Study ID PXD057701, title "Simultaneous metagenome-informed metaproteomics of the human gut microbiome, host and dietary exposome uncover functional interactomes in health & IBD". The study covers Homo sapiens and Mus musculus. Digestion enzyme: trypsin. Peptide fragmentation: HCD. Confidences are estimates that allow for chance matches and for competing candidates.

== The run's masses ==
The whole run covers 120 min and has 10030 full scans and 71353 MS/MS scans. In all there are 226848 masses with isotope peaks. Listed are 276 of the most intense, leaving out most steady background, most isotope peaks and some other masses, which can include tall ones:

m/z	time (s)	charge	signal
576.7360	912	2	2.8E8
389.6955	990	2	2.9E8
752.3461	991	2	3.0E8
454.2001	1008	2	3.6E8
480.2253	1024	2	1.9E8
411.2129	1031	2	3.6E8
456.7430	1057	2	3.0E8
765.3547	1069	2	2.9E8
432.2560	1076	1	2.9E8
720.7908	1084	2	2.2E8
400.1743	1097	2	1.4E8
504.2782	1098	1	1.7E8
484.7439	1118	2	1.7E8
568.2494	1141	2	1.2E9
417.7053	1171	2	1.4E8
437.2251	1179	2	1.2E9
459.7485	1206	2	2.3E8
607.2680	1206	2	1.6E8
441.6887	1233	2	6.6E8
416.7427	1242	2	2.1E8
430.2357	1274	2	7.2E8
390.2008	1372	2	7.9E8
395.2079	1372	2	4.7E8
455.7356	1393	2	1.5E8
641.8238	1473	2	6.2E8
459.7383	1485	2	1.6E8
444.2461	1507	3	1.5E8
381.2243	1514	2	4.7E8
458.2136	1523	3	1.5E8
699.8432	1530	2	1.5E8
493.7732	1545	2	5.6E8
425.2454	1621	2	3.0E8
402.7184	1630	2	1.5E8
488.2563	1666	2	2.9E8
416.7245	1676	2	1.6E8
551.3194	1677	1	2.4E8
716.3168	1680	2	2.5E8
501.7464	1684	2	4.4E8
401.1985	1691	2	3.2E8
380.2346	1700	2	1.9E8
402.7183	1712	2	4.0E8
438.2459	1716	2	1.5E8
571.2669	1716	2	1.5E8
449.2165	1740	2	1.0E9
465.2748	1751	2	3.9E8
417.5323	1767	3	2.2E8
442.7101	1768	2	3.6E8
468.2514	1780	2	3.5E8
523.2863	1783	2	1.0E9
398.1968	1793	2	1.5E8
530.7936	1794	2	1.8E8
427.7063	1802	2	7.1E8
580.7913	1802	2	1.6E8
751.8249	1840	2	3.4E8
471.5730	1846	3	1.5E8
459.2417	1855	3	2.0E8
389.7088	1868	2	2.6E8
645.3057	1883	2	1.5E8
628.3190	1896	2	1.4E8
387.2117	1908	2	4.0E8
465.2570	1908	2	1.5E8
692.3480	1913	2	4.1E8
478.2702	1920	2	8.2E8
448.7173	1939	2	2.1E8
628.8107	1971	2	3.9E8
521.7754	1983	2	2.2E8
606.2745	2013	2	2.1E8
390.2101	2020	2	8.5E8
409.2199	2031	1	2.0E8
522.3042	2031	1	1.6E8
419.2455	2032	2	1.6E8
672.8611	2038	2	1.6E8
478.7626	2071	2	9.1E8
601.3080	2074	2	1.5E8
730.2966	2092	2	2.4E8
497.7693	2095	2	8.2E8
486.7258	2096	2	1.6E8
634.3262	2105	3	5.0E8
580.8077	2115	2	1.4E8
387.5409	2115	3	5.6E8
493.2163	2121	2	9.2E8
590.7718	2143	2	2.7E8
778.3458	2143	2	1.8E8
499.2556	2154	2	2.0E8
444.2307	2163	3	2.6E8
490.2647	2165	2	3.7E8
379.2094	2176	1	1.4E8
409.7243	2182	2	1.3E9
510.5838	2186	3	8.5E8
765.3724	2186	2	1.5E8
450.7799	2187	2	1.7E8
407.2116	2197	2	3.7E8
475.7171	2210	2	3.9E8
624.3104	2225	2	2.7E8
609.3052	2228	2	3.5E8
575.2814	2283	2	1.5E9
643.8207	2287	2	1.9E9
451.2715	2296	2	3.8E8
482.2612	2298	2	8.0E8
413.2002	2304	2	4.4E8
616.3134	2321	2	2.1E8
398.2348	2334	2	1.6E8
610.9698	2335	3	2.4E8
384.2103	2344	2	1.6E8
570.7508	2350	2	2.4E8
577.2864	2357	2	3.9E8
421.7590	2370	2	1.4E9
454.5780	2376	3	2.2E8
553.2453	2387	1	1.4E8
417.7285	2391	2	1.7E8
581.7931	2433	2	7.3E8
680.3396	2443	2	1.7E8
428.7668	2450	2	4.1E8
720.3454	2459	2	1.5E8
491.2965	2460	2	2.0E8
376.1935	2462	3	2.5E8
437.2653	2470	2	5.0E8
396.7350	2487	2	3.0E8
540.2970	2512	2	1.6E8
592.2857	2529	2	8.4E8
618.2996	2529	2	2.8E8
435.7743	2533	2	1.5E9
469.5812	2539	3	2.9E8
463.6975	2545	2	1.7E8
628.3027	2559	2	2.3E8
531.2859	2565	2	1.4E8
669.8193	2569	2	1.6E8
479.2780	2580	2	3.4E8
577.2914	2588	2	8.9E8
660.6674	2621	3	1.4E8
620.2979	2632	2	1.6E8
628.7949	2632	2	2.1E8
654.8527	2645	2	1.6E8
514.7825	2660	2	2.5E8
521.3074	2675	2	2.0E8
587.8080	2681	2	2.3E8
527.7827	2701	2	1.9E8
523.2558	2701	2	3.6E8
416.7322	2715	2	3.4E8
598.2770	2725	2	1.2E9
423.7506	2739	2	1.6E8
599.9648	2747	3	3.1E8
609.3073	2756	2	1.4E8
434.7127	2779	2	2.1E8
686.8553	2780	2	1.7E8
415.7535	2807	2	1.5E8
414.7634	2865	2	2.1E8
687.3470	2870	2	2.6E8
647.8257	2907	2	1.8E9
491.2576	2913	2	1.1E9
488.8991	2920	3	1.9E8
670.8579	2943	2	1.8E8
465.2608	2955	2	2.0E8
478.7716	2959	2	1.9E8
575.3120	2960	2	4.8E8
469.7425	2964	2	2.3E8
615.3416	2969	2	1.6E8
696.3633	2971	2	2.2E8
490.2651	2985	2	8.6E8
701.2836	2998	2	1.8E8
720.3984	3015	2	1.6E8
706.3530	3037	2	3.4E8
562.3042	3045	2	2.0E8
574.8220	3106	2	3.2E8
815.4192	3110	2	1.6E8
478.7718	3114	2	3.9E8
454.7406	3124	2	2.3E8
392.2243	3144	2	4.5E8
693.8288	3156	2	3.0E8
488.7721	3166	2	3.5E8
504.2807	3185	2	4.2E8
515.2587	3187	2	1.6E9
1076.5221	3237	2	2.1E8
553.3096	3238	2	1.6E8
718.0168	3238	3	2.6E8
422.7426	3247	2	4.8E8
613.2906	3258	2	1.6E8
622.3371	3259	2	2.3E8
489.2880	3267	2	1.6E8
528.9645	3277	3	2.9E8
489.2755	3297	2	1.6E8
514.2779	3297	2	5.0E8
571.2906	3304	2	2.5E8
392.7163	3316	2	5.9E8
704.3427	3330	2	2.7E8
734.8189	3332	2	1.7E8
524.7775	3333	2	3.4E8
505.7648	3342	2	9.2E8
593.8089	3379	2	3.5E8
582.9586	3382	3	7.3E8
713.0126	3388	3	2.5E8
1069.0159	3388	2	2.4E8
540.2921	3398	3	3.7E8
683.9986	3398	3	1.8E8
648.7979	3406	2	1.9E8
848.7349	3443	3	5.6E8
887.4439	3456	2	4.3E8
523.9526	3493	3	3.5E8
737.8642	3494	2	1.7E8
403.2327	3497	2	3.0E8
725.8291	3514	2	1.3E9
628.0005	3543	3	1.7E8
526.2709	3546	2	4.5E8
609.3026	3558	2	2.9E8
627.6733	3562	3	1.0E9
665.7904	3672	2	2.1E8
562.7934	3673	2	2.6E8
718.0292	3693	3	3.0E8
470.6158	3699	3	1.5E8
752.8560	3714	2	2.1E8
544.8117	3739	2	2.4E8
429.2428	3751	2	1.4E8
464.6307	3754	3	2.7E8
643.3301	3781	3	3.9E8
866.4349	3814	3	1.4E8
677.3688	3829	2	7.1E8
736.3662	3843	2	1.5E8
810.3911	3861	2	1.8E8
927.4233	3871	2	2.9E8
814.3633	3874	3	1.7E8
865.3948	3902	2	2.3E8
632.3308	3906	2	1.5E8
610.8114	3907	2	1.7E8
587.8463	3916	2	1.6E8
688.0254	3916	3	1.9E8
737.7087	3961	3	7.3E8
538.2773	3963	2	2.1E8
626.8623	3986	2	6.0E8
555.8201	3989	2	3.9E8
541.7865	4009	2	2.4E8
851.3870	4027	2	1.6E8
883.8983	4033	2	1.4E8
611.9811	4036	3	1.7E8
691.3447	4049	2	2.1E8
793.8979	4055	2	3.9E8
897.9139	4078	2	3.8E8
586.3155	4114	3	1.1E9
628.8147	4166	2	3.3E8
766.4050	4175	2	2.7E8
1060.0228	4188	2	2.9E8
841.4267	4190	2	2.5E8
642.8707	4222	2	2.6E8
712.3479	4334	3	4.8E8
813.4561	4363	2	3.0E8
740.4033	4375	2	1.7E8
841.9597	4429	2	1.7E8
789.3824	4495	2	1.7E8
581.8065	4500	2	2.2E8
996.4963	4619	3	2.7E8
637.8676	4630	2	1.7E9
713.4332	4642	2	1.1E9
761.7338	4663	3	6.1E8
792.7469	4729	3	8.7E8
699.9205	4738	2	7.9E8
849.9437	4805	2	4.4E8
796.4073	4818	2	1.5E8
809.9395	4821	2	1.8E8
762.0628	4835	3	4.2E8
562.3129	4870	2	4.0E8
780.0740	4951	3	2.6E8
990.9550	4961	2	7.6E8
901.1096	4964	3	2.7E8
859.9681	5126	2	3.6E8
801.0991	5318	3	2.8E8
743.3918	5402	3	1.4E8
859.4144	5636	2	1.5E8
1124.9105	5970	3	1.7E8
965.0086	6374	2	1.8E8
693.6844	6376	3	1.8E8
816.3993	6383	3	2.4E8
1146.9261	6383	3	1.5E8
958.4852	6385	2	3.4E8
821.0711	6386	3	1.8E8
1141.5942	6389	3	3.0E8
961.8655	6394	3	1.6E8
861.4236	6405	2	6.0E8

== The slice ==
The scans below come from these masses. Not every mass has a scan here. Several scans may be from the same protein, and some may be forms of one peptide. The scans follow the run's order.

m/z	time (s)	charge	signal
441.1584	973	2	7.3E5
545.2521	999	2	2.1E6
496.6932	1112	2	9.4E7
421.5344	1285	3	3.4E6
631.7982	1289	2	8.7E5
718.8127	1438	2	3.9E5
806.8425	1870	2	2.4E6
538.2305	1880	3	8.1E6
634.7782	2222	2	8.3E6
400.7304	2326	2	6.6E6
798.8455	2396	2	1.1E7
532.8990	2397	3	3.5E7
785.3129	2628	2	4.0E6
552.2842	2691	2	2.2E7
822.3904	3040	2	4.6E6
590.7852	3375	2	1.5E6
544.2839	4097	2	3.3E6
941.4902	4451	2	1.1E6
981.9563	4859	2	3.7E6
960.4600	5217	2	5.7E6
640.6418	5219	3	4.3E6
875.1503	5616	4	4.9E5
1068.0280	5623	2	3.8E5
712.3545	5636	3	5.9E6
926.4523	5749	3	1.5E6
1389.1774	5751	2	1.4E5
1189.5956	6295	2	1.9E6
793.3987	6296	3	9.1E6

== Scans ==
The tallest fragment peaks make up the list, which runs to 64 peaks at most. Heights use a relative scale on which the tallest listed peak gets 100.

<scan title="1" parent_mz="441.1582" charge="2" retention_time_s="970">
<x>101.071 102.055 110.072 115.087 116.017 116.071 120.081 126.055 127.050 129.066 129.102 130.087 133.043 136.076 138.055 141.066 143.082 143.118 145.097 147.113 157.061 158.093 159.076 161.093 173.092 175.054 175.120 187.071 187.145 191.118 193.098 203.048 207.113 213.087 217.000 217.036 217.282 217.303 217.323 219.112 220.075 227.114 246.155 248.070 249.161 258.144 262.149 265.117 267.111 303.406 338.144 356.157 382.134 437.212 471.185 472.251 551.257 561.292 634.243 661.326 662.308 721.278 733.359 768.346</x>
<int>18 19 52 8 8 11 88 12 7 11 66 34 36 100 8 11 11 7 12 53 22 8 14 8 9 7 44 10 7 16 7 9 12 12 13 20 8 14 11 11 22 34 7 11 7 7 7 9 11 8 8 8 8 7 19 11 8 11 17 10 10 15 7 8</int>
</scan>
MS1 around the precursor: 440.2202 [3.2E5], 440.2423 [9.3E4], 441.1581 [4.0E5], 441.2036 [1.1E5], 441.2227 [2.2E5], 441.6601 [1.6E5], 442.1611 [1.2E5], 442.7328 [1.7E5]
First choice: C[Carbamidomethyl]SYDEHA
Chance of being right: 0.85
Lower-ranked matches: anything else (confidence 0.15)
Annotation: imm. Y = 136.076, imm. H = 110.072, a1 = 133.043, y2 = 227.114, a2 = 220.075, y4 = 471.185, imm. E = 102.055, y5 = 634.243, y6 = 721.278, b2 = 248.070, y3 = 356.157, internal DEH = 382.134, y3-H2O = 338.144

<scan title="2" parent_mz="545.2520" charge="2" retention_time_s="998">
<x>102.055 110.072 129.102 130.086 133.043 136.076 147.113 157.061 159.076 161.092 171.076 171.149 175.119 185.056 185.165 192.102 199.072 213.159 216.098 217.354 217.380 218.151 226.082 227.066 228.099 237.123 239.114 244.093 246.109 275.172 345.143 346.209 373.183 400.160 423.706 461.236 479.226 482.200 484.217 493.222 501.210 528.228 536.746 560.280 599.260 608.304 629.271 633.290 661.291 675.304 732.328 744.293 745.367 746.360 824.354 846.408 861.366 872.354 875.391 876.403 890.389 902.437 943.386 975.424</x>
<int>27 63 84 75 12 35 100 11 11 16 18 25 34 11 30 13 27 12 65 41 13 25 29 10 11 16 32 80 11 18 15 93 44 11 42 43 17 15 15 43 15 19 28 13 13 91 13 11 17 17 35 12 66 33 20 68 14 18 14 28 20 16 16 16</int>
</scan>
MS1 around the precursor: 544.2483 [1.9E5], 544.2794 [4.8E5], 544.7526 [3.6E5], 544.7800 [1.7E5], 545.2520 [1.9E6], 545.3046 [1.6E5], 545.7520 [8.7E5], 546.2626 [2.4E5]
First choice: NETHFDAGAK
Chance of being right: 0.99
Lower-ranked matches: none
Annotation: y1 = 147.113, y4 = 346.209, y6 = 608.304, y1-H2O = 129.102, b2 = 244.093, y1-NH3 = 130.086, y8 = 846.408, y7 = 745.367, a2 = 216.098, imm. H = 110.072, y7 2+ = 373.183, y5 = 461.236, y8 2+ = 423.706, internal TH = 239.114, b2-H2O = 226.082, precursor-NH3 2+ = 536.746, imm. E = 102.055, y2 = 218.151, b8 = 872.354, y3 = 275.172, y9-H2O 2+ = 479.226, b9 = 943.386, b4 = 482.200, internal THFD = 501.210, b3 = 345.143, b5 = 629.271, b6 = 744.293, internal HFD = 400.160, b2-NH3 = 227.066

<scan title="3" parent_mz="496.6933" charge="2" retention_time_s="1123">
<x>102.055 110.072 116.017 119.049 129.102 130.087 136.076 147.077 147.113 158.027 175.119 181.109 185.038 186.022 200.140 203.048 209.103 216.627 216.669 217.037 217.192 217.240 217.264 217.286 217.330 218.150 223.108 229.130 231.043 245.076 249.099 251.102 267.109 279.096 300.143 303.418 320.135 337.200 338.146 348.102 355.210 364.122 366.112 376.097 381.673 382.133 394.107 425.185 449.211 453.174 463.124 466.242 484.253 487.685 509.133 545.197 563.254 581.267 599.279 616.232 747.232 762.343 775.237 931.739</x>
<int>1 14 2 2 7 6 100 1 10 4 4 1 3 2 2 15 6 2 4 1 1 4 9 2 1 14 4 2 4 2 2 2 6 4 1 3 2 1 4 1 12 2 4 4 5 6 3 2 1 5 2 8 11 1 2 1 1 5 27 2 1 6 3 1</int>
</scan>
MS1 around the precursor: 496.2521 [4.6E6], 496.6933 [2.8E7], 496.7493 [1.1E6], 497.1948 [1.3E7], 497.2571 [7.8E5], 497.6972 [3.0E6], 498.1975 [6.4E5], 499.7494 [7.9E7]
First choice: C[Pyro-carbamidomethyl]SYDEHAK
Chance of being right: 0.75
Lower-ranked matches: anything else (confidence 0.25)
Annotation: imm. Y = 136.076, y5 = 599.279, a2 = 203.048, imm. H = 110.072, y2 = 218.150, y3 = 355.210, y4 = 484.253, y1 = 147.113, y4-H2O = 466.242, y1-H2O = 129.102, internal DEH = 382.133, y1-NH3 = 130.087, y6 = 762.343, internal HA = 209.103, internal EH = 267.109, internal DEHA = 453.174, y5-H2O = 581.267, y6 2+ = 381.673, internal EHA = 338.146, b3-H2O = 376.097, internal SY-CO = 223.108, a3 = 366.112, b2 = 231.043, internal YD = 279.096, b3 = 394.107, b6 = 775.237, internal EH-H2O = 249.099, internal SY = 251.102, internal DE = 245.076, a1 = 116.017, y2-H2O = 200.140, internal EHA-H2O = 320.135, b4 = 509.133, internal DEH-H2O = 364.122, y5 2+ = 300.143, y3-H2O = 337.200, imm. E = 102.055, internal HA-CO = 181.109, internal YDEH = 545.197, precursor-H2O 2+ = 487.685

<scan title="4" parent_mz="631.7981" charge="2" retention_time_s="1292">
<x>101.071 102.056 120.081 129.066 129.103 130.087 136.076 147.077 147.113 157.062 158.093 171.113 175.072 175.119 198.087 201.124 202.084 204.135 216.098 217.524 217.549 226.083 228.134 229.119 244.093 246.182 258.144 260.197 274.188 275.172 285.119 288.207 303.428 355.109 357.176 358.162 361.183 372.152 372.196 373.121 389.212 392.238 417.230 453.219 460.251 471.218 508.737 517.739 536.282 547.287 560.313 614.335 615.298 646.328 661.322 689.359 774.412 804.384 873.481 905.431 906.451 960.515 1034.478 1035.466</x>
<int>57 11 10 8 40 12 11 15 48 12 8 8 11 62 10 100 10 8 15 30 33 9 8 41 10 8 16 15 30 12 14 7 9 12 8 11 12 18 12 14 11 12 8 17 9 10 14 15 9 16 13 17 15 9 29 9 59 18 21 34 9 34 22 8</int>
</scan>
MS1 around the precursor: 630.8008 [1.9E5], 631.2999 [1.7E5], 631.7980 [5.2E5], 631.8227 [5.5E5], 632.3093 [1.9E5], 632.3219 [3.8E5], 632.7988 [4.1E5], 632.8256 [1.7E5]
First choice: DLETDEAKADR
Chance of being right: 0.99
Lower-ranked matches: none
Annotation: a2 = 201.124, y1 = 175.119, b2 = 229.119, y8 = 905.431, y9 = 1034.478, y7 = 804.384, y8 2+ = 453.219, y9 2+ = 517.739, y9-H2O 2+ = 508.737, y5 = 560.313, y3 = 361.183, b3 = 358.162, imm. E = 102.056, y6 = 689.359, y1-NH3 = 158.093

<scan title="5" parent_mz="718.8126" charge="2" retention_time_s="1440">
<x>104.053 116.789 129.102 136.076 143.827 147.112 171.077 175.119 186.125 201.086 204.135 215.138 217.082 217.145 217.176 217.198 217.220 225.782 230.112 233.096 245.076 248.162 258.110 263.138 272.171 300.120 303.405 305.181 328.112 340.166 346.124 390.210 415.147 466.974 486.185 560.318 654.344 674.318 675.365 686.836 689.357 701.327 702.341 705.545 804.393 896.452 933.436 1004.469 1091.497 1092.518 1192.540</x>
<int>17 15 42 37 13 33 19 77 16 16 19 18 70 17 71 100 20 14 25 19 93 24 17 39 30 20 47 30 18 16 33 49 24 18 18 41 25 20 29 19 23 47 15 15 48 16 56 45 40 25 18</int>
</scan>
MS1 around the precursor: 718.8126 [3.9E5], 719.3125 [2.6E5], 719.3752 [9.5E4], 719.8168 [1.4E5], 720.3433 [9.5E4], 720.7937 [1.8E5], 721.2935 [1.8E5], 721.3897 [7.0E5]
First choice: DETSAEDEGISQR
Chance of being right: 0.99
Lower-ranked matches: none
Annotation: b2 = 245.076, y1 = 175.119, a2 = 217.082, y8 = 933.436, y3 = 390.210, y7 = 804.393, y9 = 1004.469, y5 = 560.318, y10 = 1091.497, b3 = 346.124, b4-H2O = 415.147, y6 = 689.357, y11 = 1192.540, b3-H2O = 328.112, b5-H2O = 486.185, internal AE = 201.086

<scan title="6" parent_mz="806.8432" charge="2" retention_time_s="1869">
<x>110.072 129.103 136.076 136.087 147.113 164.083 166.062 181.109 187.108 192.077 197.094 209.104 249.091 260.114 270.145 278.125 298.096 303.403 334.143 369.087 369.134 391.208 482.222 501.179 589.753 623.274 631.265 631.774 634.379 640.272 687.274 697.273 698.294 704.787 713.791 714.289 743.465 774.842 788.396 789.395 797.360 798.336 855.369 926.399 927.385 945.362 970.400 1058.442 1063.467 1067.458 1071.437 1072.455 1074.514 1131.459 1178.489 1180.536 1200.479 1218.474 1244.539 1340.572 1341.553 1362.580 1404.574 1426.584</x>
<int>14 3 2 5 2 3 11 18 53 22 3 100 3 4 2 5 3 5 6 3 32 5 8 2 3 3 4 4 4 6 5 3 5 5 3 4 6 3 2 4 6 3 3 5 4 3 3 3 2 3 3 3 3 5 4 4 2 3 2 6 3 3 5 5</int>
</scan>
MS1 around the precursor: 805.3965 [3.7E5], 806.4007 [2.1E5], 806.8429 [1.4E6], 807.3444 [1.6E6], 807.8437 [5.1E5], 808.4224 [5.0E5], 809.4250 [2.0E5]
First choice: AHC[Carbamidomethyl]LSEVEHDTM[Oxidation]PA
Chance of being right: 0.99
Lower-ranked matches: none
Annotation: b2 = 209.104, y2 = 187.108, b3 = 369.134, a2 = 181.109, imm. H = 110.072, b4 = 482.222, b11 2+ = 640.272, y12-CH4SO = 1340.572, y3 = 334.143, b7 = 797.360, b12-H2O 2+ = 704.787, b8 = 926.399, b6 = 698.294, y10 = 1131.459, y12 = 1404.574, b12 = 1426.584, y6 = 687.274, b11-H2O 2+ = 631.265, b12 2+ M+1 = 714.289, b10 = 1178.489, b12 2+ = 713.791, y10-CH4SO = 1067.458, precursor-NH3 2+ = 798.336, internal TM[Oxidation] = 249.091, b12-CH4SO = 1362.580, internal HC[Carbamidomethyl] = 298.096, precursor-CH4SO 2+ = 774.842, b10 2+ = 589.753, internal HDTM[Oxidation] = 501.179, y3-CH4SO = 270.145, y11 = 1244.539, b9 = 1063.467

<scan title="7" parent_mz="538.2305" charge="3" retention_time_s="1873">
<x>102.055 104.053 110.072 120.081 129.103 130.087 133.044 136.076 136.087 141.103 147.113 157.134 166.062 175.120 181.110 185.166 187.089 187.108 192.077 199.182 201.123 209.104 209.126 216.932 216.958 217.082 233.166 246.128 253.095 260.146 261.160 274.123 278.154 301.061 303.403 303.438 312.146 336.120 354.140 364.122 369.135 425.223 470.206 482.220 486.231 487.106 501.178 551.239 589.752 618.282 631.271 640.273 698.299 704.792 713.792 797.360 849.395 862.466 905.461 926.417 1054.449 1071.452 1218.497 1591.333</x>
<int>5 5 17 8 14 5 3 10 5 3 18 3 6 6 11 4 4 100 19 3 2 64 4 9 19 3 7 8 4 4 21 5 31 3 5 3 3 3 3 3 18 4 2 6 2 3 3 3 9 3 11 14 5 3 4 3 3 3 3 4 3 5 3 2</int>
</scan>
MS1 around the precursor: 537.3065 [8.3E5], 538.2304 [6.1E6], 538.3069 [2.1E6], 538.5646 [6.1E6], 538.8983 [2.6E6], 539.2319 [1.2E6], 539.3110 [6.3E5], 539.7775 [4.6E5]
The same neutral mass as scan 6, in a different charge state and at about the same time. Shared peaks include that scan's b4, b6, b7, b8, b10 2+, b11 2+, b12 2+ and y2.
First choice: AHC[Carbamidomethyl]LSEVEHDTM[Oxidation]PA
Chance of being right: 0.99
Lower-ranked matches: none
Annotation: y2 = 187.108, b2 = 209.104, b3 = 369.135, imm. H = 110.072, b11 2+ = 640.273, b11-H2O 2+ = 631.271, a2 = 181.110, b10 2+ = 589.752, internal C[Carbamidomethyl]L-CO = 246.128, b4 = 482.220, b6 = 698.299, imm. M = 104.053, imm. E = 102.055, internal C[Carbamidomethyl]L = 274.123, internal HD = 253.095, b12 2+ = 713.792, b8 = 926.417, b12-H2O 2+ = 704.792, internal SE = 217.082, b5-H2O = 551.239, internal HDT = 354.140, b7 = 797.360, internal HDTM[Oxidation] = 501.178, imm. C(cam) = 133.044, internal LS = 201.123

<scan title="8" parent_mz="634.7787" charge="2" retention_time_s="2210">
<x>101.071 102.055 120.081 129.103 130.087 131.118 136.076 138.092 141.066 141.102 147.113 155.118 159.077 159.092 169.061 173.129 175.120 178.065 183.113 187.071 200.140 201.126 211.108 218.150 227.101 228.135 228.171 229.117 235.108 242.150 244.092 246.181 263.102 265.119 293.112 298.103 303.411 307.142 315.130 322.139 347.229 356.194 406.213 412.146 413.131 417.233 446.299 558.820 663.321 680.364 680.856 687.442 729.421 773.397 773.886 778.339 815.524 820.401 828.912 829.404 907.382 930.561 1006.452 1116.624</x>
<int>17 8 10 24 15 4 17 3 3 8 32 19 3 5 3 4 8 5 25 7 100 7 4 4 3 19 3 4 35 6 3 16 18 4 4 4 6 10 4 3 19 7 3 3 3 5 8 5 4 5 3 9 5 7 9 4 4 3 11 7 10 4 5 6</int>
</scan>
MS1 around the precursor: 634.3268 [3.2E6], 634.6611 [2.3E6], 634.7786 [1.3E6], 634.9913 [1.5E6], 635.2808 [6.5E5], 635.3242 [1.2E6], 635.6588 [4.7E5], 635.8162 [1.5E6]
First choice: DFVEDQEVC[Carbamidomethyl]K
Chance of being right: 0.99
Lower-ranked matches: none
Annotation: a2 = 235.108, y1 = 147.113, y1-H2O = 129.103, b2 = 263.102, imm. Q = 101.071, y1-NH3 = 130.087, y7 = 907.382, y2 = 307.142, imm. F = 120.081, imm. E = 102.055, y8 = 1006.452, y6 = 778.339, y3 = 406.213

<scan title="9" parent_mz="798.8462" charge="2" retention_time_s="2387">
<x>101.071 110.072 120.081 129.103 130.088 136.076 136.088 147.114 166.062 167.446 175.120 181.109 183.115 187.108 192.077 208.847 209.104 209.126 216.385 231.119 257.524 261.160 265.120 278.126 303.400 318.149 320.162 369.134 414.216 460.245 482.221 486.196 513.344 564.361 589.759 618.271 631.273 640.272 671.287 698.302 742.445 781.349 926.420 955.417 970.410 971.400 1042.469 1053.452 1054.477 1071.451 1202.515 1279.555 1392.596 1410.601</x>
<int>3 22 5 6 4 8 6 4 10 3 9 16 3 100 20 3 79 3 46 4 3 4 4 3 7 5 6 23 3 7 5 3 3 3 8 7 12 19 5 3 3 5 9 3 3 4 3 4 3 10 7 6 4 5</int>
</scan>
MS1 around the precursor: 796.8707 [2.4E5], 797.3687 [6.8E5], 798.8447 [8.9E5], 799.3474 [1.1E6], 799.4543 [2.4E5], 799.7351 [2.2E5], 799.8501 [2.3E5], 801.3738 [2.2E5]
Against scan 7, this peptide measures about 15.99 Da lighter. Recurring here: that scan's b2, b3, b4, b6, b8, b10 2+, b11 2+ and y2.
First choice: AHC[Carbamidomethyl]LSEVEHDTMPA
Chance of being right: 0.99
Lower-ranked matches: none
Annotation: y2 = 187.108, b2 = 209.104, b3 = 369.134, imm. H = 110.072, b11 2+ = 640.272, a2 = 181.109, b11-H2O 2+ = 631.273, b8 = 926.420, b10 2+ = 589.759, b11 = 1279.555, y6 = 671.287, y3 = 318.149, b12 = 1410.601, b4 = 482.221, b12-H2O = 1392.596, b6 = 698.302

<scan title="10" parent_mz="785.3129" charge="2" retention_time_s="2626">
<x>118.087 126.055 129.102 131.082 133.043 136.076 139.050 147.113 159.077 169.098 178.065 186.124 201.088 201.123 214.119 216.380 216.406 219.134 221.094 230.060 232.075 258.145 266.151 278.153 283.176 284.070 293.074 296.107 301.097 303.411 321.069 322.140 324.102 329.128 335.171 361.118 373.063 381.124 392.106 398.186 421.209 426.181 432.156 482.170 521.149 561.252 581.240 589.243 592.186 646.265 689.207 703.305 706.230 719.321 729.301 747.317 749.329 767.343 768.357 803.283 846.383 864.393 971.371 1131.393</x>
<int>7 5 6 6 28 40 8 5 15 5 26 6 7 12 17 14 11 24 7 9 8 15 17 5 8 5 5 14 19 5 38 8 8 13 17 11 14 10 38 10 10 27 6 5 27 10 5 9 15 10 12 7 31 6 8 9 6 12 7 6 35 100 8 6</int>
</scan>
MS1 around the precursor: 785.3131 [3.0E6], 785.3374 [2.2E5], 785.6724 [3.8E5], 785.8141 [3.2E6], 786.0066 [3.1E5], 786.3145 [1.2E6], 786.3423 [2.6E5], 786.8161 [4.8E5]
First choice: C[Carbamidomethyl]C[Carbamidomethyl]AEANPPAC[Carbamidomethyl]YGTV
Chance of being right: 0.99
Lower-ranked matches: none
Annotation: y8 = 864.393, imm. Y = 136.076, b2 = 321.069, b3 = 392.106, y8-H2O = 846.383, b6 = 706.230, a1 = 133.043, internal PPAC[Carbamidomethyl] = 426.181, b4 = 521.149, y2 = 219.134, internal PPA = 266.151, b5 = 592.186, internal GT = 159.077, y3-H2O = 258.145, internal C[Carbamidomethyl]Y-CO = 296.107, internal PAC[Carbamidomethyl] = 329.128, y2-H2O = 201.123, y7 = 767.343, b6-NH3 = 689.207, internal C[Carbamidomethyl]AE = 361.118, internal C[Carbamidomethyl]YG = 381.124, internal PPAC[Carbamidomethyl]YG = 646.265, y4-H2O = 421.209, internal PPAC[Carbamidomethyl]Y = 589.243, b9 = 971.371, internal C[Carbamidomethyl]Y = 324.102, internal YGT = 322.140, internal C[Carbamidomethyl]A = 232.075, internal AE = 201.088, internal YG = 221.094, y1 = 118.087, b10 = 1131.393, y7-H2O = 749.329, internal C[Carbamidomethyl]AEA = 432.156, b7 = 803.283, internal GT-CO = 131.082, internal PA = 169.098, a2 = 293.074, internal C[Carbamidomethyl]YGT = 482.170, y5-H2O = 581.240

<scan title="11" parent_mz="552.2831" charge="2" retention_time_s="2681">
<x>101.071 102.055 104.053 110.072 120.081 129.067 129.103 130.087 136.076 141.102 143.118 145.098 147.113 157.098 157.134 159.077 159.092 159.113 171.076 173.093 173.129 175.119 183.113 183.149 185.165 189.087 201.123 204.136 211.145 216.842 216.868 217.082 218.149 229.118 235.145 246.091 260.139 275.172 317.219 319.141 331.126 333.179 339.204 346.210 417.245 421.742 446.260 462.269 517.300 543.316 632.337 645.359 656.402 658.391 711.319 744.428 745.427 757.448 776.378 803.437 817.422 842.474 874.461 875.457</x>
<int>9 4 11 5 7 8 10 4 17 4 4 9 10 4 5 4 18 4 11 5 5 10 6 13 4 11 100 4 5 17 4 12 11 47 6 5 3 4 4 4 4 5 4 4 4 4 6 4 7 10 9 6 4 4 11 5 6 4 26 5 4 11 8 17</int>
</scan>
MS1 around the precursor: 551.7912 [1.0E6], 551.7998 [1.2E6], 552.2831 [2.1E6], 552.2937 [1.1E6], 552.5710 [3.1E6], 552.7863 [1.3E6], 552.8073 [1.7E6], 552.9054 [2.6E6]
First choice: DLVGSDALDAK
Chance of being right: 0.99
Lower-ranked matches: none
Annotation: a2 = 201.123, b2 = 229.118, y8 = 776.378, y9 = 875.457, y2 = 218.149, y1 = 147.113, y1-H2O = 129.103, y5 = 517.300, y4 = 446.260, y3 = 333.179, y1-NH3 = 130.087, internal GSDA = 331.126, internal VG = 157.098

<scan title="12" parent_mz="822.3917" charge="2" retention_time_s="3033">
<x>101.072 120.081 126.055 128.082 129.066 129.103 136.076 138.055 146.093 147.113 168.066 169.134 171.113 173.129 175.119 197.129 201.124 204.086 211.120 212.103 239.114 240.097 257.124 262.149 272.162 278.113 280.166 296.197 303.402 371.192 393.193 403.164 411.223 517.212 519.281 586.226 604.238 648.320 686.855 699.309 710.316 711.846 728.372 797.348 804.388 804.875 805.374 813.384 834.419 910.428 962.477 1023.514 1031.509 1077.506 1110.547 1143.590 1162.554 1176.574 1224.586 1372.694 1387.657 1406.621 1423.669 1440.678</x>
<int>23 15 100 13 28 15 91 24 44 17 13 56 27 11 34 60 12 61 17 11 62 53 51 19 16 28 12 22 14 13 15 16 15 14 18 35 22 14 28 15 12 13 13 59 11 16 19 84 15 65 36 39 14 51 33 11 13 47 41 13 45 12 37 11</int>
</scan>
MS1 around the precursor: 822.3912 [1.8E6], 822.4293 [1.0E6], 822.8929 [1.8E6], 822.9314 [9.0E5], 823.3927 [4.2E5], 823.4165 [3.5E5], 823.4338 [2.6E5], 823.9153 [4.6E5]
First choice: QQYNSLLSN[HexNAc]MSR
Chance of being right: 0.90
Lower-ranked matches: none
Annotation: imm. Y = 136.076, precursor-H2O 2+ = 813.384, y6 = 910.428, b2-H2O = 239.114, y5 = 797.348, b2-NH3 = 240.097, b2 = 257.124, y10 = 1387.657, y9 = 1224.586, y7 = 1023.514, y1 = 175.119, y8 = 1110.547, internal YN = 278.113, a1 = 101.072, b5-NH3 = 604.238, y2 = 262.149, b3-NH3 = 403.164, y3 = 393.193, y4 = 710.316, internal SL = 201.124, internal SL-CO = 173.129

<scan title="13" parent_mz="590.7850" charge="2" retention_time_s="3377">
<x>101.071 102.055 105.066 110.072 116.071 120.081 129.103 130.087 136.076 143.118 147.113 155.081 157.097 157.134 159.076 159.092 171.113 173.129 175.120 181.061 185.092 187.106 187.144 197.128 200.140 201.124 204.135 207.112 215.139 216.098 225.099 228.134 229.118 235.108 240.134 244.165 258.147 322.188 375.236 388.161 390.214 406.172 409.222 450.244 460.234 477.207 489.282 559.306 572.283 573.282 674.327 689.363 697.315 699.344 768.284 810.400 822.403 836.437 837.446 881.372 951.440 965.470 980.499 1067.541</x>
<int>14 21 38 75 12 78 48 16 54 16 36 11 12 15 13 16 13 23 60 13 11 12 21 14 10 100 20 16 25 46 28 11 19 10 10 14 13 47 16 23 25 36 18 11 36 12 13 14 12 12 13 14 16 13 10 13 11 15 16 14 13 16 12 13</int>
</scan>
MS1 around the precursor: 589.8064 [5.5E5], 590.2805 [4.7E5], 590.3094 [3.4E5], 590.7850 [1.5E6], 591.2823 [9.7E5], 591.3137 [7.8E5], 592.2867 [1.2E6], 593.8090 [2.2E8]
First choice: SQEFAEVWGK
Chance of being right: 0.99
Lower-ranked matches: none
Annotation: imm. F = 120.081, y1-H2O = 129.103, b2 = 216.098, y1 = 147.113, y3 = 390.214, imm. E = 102.055, y2 = 204.135, y1-NH3 = 130.087, imm. W = 159.092, y7 M+1 = 837.446, y8 = 965.470, y7 = 836.437, y6 = 689.363, imm. Q = 101.071, y4 = 489.282, y2-NH3 = 187.106

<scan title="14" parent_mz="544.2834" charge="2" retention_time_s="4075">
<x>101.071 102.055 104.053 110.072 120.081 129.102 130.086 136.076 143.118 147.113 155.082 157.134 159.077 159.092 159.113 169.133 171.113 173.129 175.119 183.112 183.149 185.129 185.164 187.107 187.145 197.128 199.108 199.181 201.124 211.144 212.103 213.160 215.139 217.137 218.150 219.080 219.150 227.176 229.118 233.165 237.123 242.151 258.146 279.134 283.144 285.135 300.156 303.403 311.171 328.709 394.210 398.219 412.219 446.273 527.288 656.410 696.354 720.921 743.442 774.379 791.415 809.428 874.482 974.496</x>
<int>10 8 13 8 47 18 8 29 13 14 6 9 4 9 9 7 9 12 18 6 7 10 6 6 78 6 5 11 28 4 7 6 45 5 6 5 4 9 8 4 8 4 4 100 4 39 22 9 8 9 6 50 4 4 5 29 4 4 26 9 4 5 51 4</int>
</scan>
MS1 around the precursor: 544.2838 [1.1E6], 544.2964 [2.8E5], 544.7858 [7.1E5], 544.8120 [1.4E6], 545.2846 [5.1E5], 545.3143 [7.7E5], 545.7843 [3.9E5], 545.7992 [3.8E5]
First choice: no confident match

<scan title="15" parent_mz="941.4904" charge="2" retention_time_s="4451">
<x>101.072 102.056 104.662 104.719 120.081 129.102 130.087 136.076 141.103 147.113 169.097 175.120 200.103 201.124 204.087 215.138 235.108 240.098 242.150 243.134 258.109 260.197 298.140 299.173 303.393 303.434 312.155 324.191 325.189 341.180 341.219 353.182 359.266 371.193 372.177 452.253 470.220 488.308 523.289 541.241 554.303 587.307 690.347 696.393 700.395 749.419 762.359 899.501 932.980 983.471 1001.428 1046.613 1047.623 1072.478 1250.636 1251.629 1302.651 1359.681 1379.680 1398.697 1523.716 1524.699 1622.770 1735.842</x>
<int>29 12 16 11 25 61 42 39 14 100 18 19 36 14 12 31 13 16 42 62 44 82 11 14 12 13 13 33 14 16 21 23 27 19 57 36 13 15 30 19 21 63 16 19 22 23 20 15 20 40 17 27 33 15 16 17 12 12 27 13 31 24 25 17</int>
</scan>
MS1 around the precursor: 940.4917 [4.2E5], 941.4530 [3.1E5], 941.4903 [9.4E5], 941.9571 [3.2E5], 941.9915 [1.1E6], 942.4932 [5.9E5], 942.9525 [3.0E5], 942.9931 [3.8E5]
First choice: [Gln->pyro-Glu]-QVLQAGC[Carbamidomethyl]SRPWQEVLK
Chance of being right: 0.99
Lower-ranked matches: none
Annotation: y1 = 147.113, y2 = 260.197, y1-H2O = 129.102, y1-NH3 = 130.087, b9 = 983.471, b4 = 452.253, b3 = 324.191, b13 = 1523.716, b5 = 523.289, imm. Q = 101.072, y3 = 359.266, b14 = 1622.770, internal VLQ = 341.219, b13 2+ = 762.359, precursor-NH3 2+ = 932.980, internal PWQE = 541.241, b15 = 1735.842, y4 = 488.308, y7 = 899.501, y11 = 1359.681, y10 = 1302.651, imm. E = 102.056

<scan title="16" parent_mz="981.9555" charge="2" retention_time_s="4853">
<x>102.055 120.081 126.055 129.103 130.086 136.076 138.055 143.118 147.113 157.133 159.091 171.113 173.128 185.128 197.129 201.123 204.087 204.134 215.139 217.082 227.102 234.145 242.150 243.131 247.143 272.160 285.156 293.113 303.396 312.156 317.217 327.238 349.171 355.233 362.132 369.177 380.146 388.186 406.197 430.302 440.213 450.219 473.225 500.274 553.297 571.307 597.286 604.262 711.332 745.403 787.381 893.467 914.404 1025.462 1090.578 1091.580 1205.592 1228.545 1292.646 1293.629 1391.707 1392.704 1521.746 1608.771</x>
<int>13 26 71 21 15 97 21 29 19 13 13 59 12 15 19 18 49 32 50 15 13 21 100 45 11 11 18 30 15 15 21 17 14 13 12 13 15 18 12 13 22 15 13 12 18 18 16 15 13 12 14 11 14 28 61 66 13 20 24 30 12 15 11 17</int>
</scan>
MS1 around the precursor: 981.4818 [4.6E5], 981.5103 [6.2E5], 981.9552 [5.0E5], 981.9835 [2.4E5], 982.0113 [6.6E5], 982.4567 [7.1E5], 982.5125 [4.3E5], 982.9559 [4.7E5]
First choice: ELYESIWQN[HexNAc]FTDSK
Chance of being right: 0.80
Lower-ranked matches: anything else (confidence 0.20)
Annotation: imm. Y = 136.076, a2 = 215.139, b2 = 243.131, imm. F = 120.081, y2 = 234.145, y1-H2O = 129.103, y8 = 1228.545, y1 = 147.113, b3-H2O = 388.186, y5 = 597.286, y1-NH3 = 130.086, internal YES = 380.146, y4 = 450.219, b5-H2O = 604.262, y3 = 349.171, y6 = 914.404, imm. W = 159.091, a1 = 102.055, internal YES-H2O = 362.132, b3 = 406.197

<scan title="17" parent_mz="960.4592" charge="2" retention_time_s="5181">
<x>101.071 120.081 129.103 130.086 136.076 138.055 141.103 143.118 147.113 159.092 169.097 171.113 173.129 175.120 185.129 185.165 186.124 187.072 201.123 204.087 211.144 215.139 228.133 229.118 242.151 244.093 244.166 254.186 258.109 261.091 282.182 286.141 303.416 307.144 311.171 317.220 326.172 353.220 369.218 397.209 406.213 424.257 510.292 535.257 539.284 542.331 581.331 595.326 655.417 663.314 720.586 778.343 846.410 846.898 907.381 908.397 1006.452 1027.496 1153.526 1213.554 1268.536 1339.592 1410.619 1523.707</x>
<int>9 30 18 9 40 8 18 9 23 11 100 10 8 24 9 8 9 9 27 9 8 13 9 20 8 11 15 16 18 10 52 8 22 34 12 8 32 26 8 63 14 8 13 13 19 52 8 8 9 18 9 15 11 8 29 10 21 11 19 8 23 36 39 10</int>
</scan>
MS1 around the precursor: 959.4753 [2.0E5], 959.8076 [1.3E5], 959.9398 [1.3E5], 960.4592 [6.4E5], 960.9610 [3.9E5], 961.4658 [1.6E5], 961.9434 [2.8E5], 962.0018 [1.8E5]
Compared with scan 8, the neutral mass is about 651.36 Da heavier. Recurring here: scan 8's y1, y2, y3, y6, y7 and y8.
First choice: DLPAIAADFVEDQEVC[Carbamidomethyl]K
Chance of being right: 0.99
Lower-ranked matches: none
Annotation: internal PA = 169.097, b4 = 397.209, internal LPA = 282.182, y12 = 1410.619, y11 = 1339.592, y2 = 307.144, b3 = 326.172, imm. F = 120.081, y7 = 907.381, a2 = 201.123, internal PAIA = 353.220, y1 = 147.113, y10 = 1268.536, y8 = 1006.452, b2 = 229.118, y9 = 1153.526, internal PAIAAD = 539.284, y1-H2O = 129.103, internal PA-CO = 141.103, internal QE = 258.109, y5 = 663.314, y6 = 778.343, y3 = 406.213, b5 = 510.292, y4 = 535.257, internal DQ = 244.093, y15 2+ = 846.410, y13 = 1523.707, imm. Q = 101.071, internal AI = 185.129, y1-NH3 = 130.086, internal AD = 187.072, b6 = 581.331, internal PAIAA = 424.257, internal LP = 211.144

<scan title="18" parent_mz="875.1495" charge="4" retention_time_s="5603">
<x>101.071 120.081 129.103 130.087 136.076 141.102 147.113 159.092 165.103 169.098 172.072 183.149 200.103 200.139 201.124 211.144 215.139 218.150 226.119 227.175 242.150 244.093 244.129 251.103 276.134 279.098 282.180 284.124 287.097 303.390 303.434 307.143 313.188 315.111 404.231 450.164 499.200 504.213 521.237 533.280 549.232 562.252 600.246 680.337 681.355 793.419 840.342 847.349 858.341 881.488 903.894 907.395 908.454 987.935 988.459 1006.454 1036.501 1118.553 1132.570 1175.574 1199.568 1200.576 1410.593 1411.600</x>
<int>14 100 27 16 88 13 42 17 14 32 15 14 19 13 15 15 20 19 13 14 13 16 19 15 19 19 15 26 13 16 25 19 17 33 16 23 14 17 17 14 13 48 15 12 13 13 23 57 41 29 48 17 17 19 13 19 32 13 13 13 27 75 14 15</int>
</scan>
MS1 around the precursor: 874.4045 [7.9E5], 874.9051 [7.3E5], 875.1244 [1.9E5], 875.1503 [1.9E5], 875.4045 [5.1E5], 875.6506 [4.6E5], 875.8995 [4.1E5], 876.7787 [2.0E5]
Compared with scan 17, the neutral mass is about 1577.67 Da heavier. Recurring here: that scan's y1, y2, y7 and y8.
First choice: AHC[Carbamidomethyl]LSEVEHDTMPADLPAIAADFVEDQEVC[Carbamidomethyl]K
Chance of being right: 0.90
Lower-ranked matches: none
Annotation: imm. F = 120.081, b15 2+ = 847.349, b16 2+ = 903.894, y1 = 147.113, y1-H2O = 129.103, internal PAD = 284.124, y8 = 1006.454, y2 = 307.143, b18 2+ = 987.935, y7 = 907.395, y1-NH3 = 130.087, internal LPA = 282.180, b12 M+1 = 1411.600, imm. Q = 101.071, b12 = 1410.593, b27 3+ = 988.459
Likely interfering peptide: YDGNVYENLFEWAK [z=2] - y2 = 218.150, b2 = 279.098, y3 = 404.231, b4 = 450.164, b5 = 549.232, y5 = 680.337, y6 = 793.419, y9 = 1199.568

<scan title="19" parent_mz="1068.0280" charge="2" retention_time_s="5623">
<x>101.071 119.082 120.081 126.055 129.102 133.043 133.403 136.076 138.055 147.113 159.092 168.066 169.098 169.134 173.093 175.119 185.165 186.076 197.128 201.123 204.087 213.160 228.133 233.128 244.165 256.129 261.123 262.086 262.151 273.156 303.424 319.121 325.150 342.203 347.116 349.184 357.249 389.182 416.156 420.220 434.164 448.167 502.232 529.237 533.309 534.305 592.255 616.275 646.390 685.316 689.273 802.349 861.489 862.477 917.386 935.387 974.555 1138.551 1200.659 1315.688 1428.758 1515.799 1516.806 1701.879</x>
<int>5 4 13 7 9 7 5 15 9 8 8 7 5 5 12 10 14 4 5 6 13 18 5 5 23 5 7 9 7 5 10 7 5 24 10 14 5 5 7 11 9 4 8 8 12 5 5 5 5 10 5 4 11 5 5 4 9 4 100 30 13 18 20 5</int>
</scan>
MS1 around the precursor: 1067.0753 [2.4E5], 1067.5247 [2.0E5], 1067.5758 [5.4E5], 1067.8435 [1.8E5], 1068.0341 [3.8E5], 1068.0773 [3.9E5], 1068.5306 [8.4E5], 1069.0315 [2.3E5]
First choice: TATC[Carbamidomethyl]WSLDPELTNILASSR
Chance of being right: 0.99
Lower-ranked matches: none
Annotation: y11 = 1200.659, y12 = 1315.688, y14 M+1 = 1516.806, y14 = 1515.799, y3 = 349.184, y13 = 1428.758, y5 = 533.309, b2 = 173.093, y8 = 861.489, y4 = 420.220, y1 = 175.119, internal C[Carbamidomethyl]W = 347.116, internal TC[Carbamidomethyl] = 262.086, y9 = 974.555, b4 = 434.164, internal WSLD = 502.232, imm. W = 159.092, b4-H2O = 416.156, internal C[Carbamidomethyl]W-CO = 319.121, imm. C(cam) = 133.043, y2 = 262.151, internal SL = 201.123, y15 = 1701.879, b6-H2O = 689.273, internal NI = 228.133, b3-H2O = 256.129, b8-H2O = 917.386, y6 = 646.390, b8 = 935.387, b7-H2O = 802.349, internal TC[Carbamidomethyl]W = 448.167

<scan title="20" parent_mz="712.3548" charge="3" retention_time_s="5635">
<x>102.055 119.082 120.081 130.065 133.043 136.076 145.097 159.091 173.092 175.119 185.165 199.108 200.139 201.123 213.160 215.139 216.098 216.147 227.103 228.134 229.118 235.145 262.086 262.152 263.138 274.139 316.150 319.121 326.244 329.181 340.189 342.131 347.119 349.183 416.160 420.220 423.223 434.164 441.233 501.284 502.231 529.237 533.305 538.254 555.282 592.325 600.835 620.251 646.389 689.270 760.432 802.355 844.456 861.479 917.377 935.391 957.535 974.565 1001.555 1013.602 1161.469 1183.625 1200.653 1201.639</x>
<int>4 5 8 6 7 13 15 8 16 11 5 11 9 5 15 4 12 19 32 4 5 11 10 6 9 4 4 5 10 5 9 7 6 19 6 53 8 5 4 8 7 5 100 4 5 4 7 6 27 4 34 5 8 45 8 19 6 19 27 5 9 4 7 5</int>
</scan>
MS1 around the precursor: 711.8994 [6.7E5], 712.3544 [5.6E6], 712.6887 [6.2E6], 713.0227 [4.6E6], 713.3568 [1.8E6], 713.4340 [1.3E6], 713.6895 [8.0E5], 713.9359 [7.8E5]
The same neutral mass as scan 19, in a different charge state and at about the same time. Shared peaks include scan 19's y2, y3, y4, y5, y6, y8, y9 and y11.
First choice: TATC[Carbamidomethyl]WSLDPELTNILASSR
Chance of being right: 0.99
Lower-ranked matches: none
Annotation: y5 = 533.305, y4 = 420.220, y8 = 861.479, y7 = 760.432, internal PE = 227.103, y6 = 646.389, y3 = 349.183, b8 = 935.391, y9 = 974.565, b2 = 173.092, a2 = 145.097, internal TN = 216.098, internal PE-CO = 199.108, y1 = 175.119, internal TC[Carbamidomethyl] = 262.086, internal PEL = 340.189, internal NI-CO = 200.139, b8-H2O = 917.377, y8-NH3 = 844.456, imm. W = 159.091, y11 2+ = 600.835, y11 = 1200.653, internal WSLD = 502.231, imm. C(cam) = 133.043, internal DPE = 342.131, b5 = 620.251, b4-H2O = 416.160, y9-NH3 = 957.535, internal C[Carbamidomethyl]W = 347.119, y2 = 262.152, internal LTN = 329.181, b7-H2O = 802.355, internal PELTN = 555.282, internal C[Carbamidomethyl]W-CO = 319.121, internal LD = 229.118, internal SL = 201.123, y11-NH3 = 1183.625, internal LT = 215.139, internal SLD = 316.150, imm. E = 102.055, b3 = 274.139, internal PELT = 441.233, b6-H2O = 689.270, internal NI = 228.134, y11-NH3 2+ = 592.325

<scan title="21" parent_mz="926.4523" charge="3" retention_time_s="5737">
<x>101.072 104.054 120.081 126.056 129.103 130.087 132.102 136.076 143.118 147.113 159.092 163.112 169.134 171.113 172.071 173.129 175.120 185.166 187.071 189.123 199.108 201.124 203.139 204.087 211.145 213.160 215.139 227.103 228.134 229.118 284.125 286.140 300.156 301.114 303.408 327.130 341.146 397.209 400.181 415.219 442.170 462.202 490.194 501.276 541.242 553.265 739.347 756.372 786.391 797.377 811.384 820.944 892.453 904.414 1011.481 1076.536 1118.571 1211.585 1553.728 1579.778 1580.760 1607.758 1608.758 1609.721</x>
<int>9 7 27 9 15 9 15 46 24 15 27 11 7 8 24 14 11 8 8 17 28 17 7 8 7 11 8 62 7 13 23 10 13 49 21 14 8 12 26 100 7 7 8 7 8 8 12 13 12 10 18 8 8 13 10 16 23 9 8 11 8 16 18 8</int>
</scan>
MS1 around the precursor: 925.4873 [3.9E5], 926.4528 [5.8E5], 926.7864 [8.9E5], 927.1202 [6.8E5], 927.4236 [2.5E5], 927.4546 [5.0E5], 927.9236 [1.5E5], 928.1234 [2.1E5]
First choice: NGEVLGWPENQWRPPLPDNYPEGI
Chance of being right: 0.90
Lower-ranked matches: none
Annotation: y4 = 415.219, b3 = 301.114, imm. Y = 136.076, imm. W = 159.092, b4 = 400.181, b2 = 172.071, internal PEG = 284.125, internal PENQWR = 811.384, y2 = 189.123, y1 = 132.102, internal PDN = 327.130, y8 = 904.414, y3-H2O = 300.156, b7 = 756.372, y4-H2O = 397.209, b7-NH3 = 739.347, y17 2+ = 1011.481, internal GEV = 286.140, y11 = 1211.585, imm. Q = 101.072, b6-NH3 = 553.265, internal PDNY = 490.194, y2-H2O = 171.113, internal PEN = 341.146

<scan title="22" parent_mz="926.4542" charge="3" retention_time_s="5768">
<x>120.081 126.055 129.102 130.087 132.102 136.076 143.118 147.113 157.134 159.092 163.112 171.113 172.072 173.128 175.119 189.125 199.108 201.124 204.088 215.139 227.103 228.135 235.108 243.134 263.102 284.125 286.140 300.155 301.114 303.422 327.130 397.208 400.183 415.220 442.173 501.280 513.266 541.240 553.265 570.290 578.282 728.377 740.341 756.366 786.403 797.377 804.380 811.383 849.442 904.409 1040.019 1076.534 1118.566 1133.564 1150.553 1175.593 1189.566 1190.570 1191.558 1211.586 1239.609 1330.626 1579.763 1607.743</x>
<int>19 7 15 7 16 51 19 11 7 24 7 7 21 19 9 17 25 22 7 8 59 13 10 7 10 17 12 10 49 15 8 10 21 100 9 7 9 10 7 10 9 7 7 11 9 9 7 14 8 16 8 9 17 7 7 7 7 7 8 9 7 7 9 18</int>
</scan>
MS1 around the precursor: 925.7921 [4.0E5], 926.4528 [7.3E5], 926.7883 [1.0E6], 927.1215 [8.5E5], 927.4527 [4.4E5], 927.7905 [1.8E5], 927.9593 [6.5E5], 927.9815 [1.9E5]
Same precursor as scan 21. Shared peaks include scan 21's b3, b4, b7, y1, y2, y4, y8 and y11.
First choice: NGEVLGWPENQWRPPLPDNYPEGI
Chance of being right: 0.99
Lower-ranked matches: none
Annotation: y4 = 415.220, internal PE = 227.103, imm. Y = 136.076, b3 = 301.114, internal PE-CO = 199.108, imm. W = 159.092, b2 = 172.072, b4 = 400.183, internal PEG = 284.125, y2 = 189.125, y1 = 132.102, y8 = 904.409, internal PENQWR = 811.383, internal GEV = 286.140, b7 = 756.366, y3-H2O = 300.155, b6 = 570.290, y4-H2O = 397.208, y5 = 578.282, b5 = 513.266, y11 = 1211.586, internal PDN = 327.130, a7 = 728.377, b6-NH3 = 553.265, y20 2+ = 1189.566, y2-H2O = 171.113

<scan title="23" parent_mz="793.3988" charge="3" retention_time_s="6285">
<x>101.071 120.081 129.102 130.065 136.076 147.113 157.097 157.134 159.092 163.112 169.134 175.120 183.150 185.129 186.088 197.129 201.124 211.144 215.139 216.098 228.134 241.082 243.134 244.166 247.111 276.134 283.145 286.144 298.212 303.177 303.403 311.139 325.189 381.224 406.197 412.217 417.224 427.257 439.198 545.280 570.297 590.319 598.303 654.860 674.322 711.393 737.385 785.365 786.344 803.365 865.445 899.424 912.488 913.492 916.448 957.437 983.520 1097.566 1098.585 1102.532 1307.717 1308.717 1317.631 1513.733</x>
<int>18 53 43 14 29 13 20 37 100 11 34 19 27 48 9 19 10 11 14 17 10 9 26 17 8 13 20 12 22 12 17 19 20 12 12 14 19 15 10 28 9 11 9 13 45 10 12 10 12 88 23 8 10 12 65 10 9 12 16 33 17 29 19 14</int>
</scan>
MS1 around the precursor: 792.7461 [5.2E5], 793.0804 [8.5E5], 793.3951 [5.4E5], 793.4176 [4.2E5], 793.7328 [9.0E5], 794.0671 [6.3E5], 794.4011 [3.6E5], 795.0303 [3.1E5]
First choice: ALLEYFQPVSQWLEEQNQR
Chance of being right: 0.99
Lower-ranked matches: none
Annotation: imm. W = 159.092, y6 = 803.365, y7 = 916.448, imm. F = 120.081, b2 = 185.129, y5 = 674.322, a2 = 157.134, internal PV-CO = 169.134, y8 = 1102.532, imm. Y = 136.076, y4 = 545.280, internal LE = 243.134, b7 = 865.445, b3 = 298.212, internal QPV = 325.189, internal YF-CO = 283.145, y1 = 175.120, y3 = 417.224, internal PV = 197.129, internal YF = 311.139, y10 = 1317.631, imm. Q = 101.071, internal SQ = 216.098, b4 = 427.257, y12 = 1513.733, internal LE-CO = 215.139, internal QPVS = 412.217, internal FQ = 276.134, y2 = 303.177, internal LEY = 406.197, y6-NH3 = 786.344, b6 = 737.385, b5 = 590.319, internal YFQ = 439.198, y6-H2O = 785.365, internal PVSQW = 598.303, y7-NH3 = 899.424

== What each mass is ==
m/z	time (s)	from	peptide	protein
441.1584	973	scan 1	C[Carbamidomethyl]SYDEHA	Alb
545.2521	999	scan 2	NETHFDAGAK	Ace
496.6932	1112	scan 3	C[Pyro-carbamidomethyl]SYDEHAK (uncertain)	Alb, if the peptide is right
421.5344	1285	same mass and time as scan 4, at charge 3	DLETDEAKADR	Ace
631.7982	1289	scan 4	DLETDEAKADR	Ace
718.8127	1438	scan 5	DETSAEDEGISQR	Clic1
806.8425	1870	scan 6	AHC[Carbamidomethyl]LSEVEHDTM[Oxidation]PA	Alb
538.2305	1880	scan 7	AHC[Carbamidomethyl]LSEVEHDTM[Oxidation]PA	Alb
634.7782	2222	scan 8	DFVEDQEVC[Carbamidomethyl]K	Alb
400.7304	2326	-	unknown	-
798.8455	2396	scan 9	AHC[Carbamidomethyl]LSEVEHDTMPA	Alb
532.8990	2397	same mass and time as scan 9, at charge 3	AHC[Carbamidomethyl]LSEVEHDTMPA	Alb
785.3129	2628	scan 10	C[Carbamidomethyl]C[Carbamidomethyl]AEANPPAC[Carbamidomethyl]YGTV	Alb
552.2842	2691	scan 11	DLVGSDALDAK	Ace
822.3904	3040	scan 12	QQYNSLLSN[HexNAc]MSR	Ace
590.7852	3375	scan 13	SQEFAEVWGK	Ace
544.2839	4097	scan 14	unknown	-
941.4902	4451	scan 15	[Gln->pyro-Glu]-QVLQAGC[Carbamidomethyl]SRPWQEVLK	Ace
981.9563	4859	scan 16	ELYESIWQN[HexNAc]FTDSK (uncertain)	Ace, if the peptide is right
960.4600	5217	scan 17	DLPAIAADFVEDQEVC[Carbamidomethyl]K	Alb
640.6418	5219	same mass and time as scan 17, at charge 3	DLPAIAADFVEDQEVC[Carbamidomethyl]K	Alb
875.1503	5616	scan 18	AHC[Carbamidomethyl]LSEVEHDTMPADLPAIAADFVEDQEVC[Carbamidomethyl]K	Alb
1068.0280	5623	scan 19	TATC[Carbamidomethyl]WSLDPELTNILASSR	Ace
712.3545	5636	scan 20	TATC[Carbamidomethyl]WSLDPELTNILASSR	Ace
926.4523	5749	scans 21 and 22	NGEVLGWPENQWRPPLPDNYPEGI	Ace
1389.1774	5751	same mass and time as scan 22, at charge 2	NGEVLGWPENQWRPPLPDNYPEGI	Ace
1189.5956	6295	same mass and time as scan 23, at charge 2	ALLEYFQPVSQWLEEQNQR	Ace
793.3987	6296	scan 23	ALLEYFQPVSQWLEEQNQR	Ace

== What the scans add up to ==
- Scans 1, 6, 7, 8, 9, 10, 17 and 18: 6 peptides of Albumin (Alb, P07724, Mus musculus). These scans cover residues 58-64, 311-341 and 384-397 of its 608 residues. Scan 3 may belong here too.
- Scans 2, 4, 11, 12, 13, 15, 19, 20, 21, 22 and 23: 9 peptides of Angiotensin-converting enzyme (Ace, P09470, Mus musculus). These scans cover residues 95-104, 143-154, 167-185, 514-523 and 576-656 of its 1312 residues. Scan 16 may belong here too.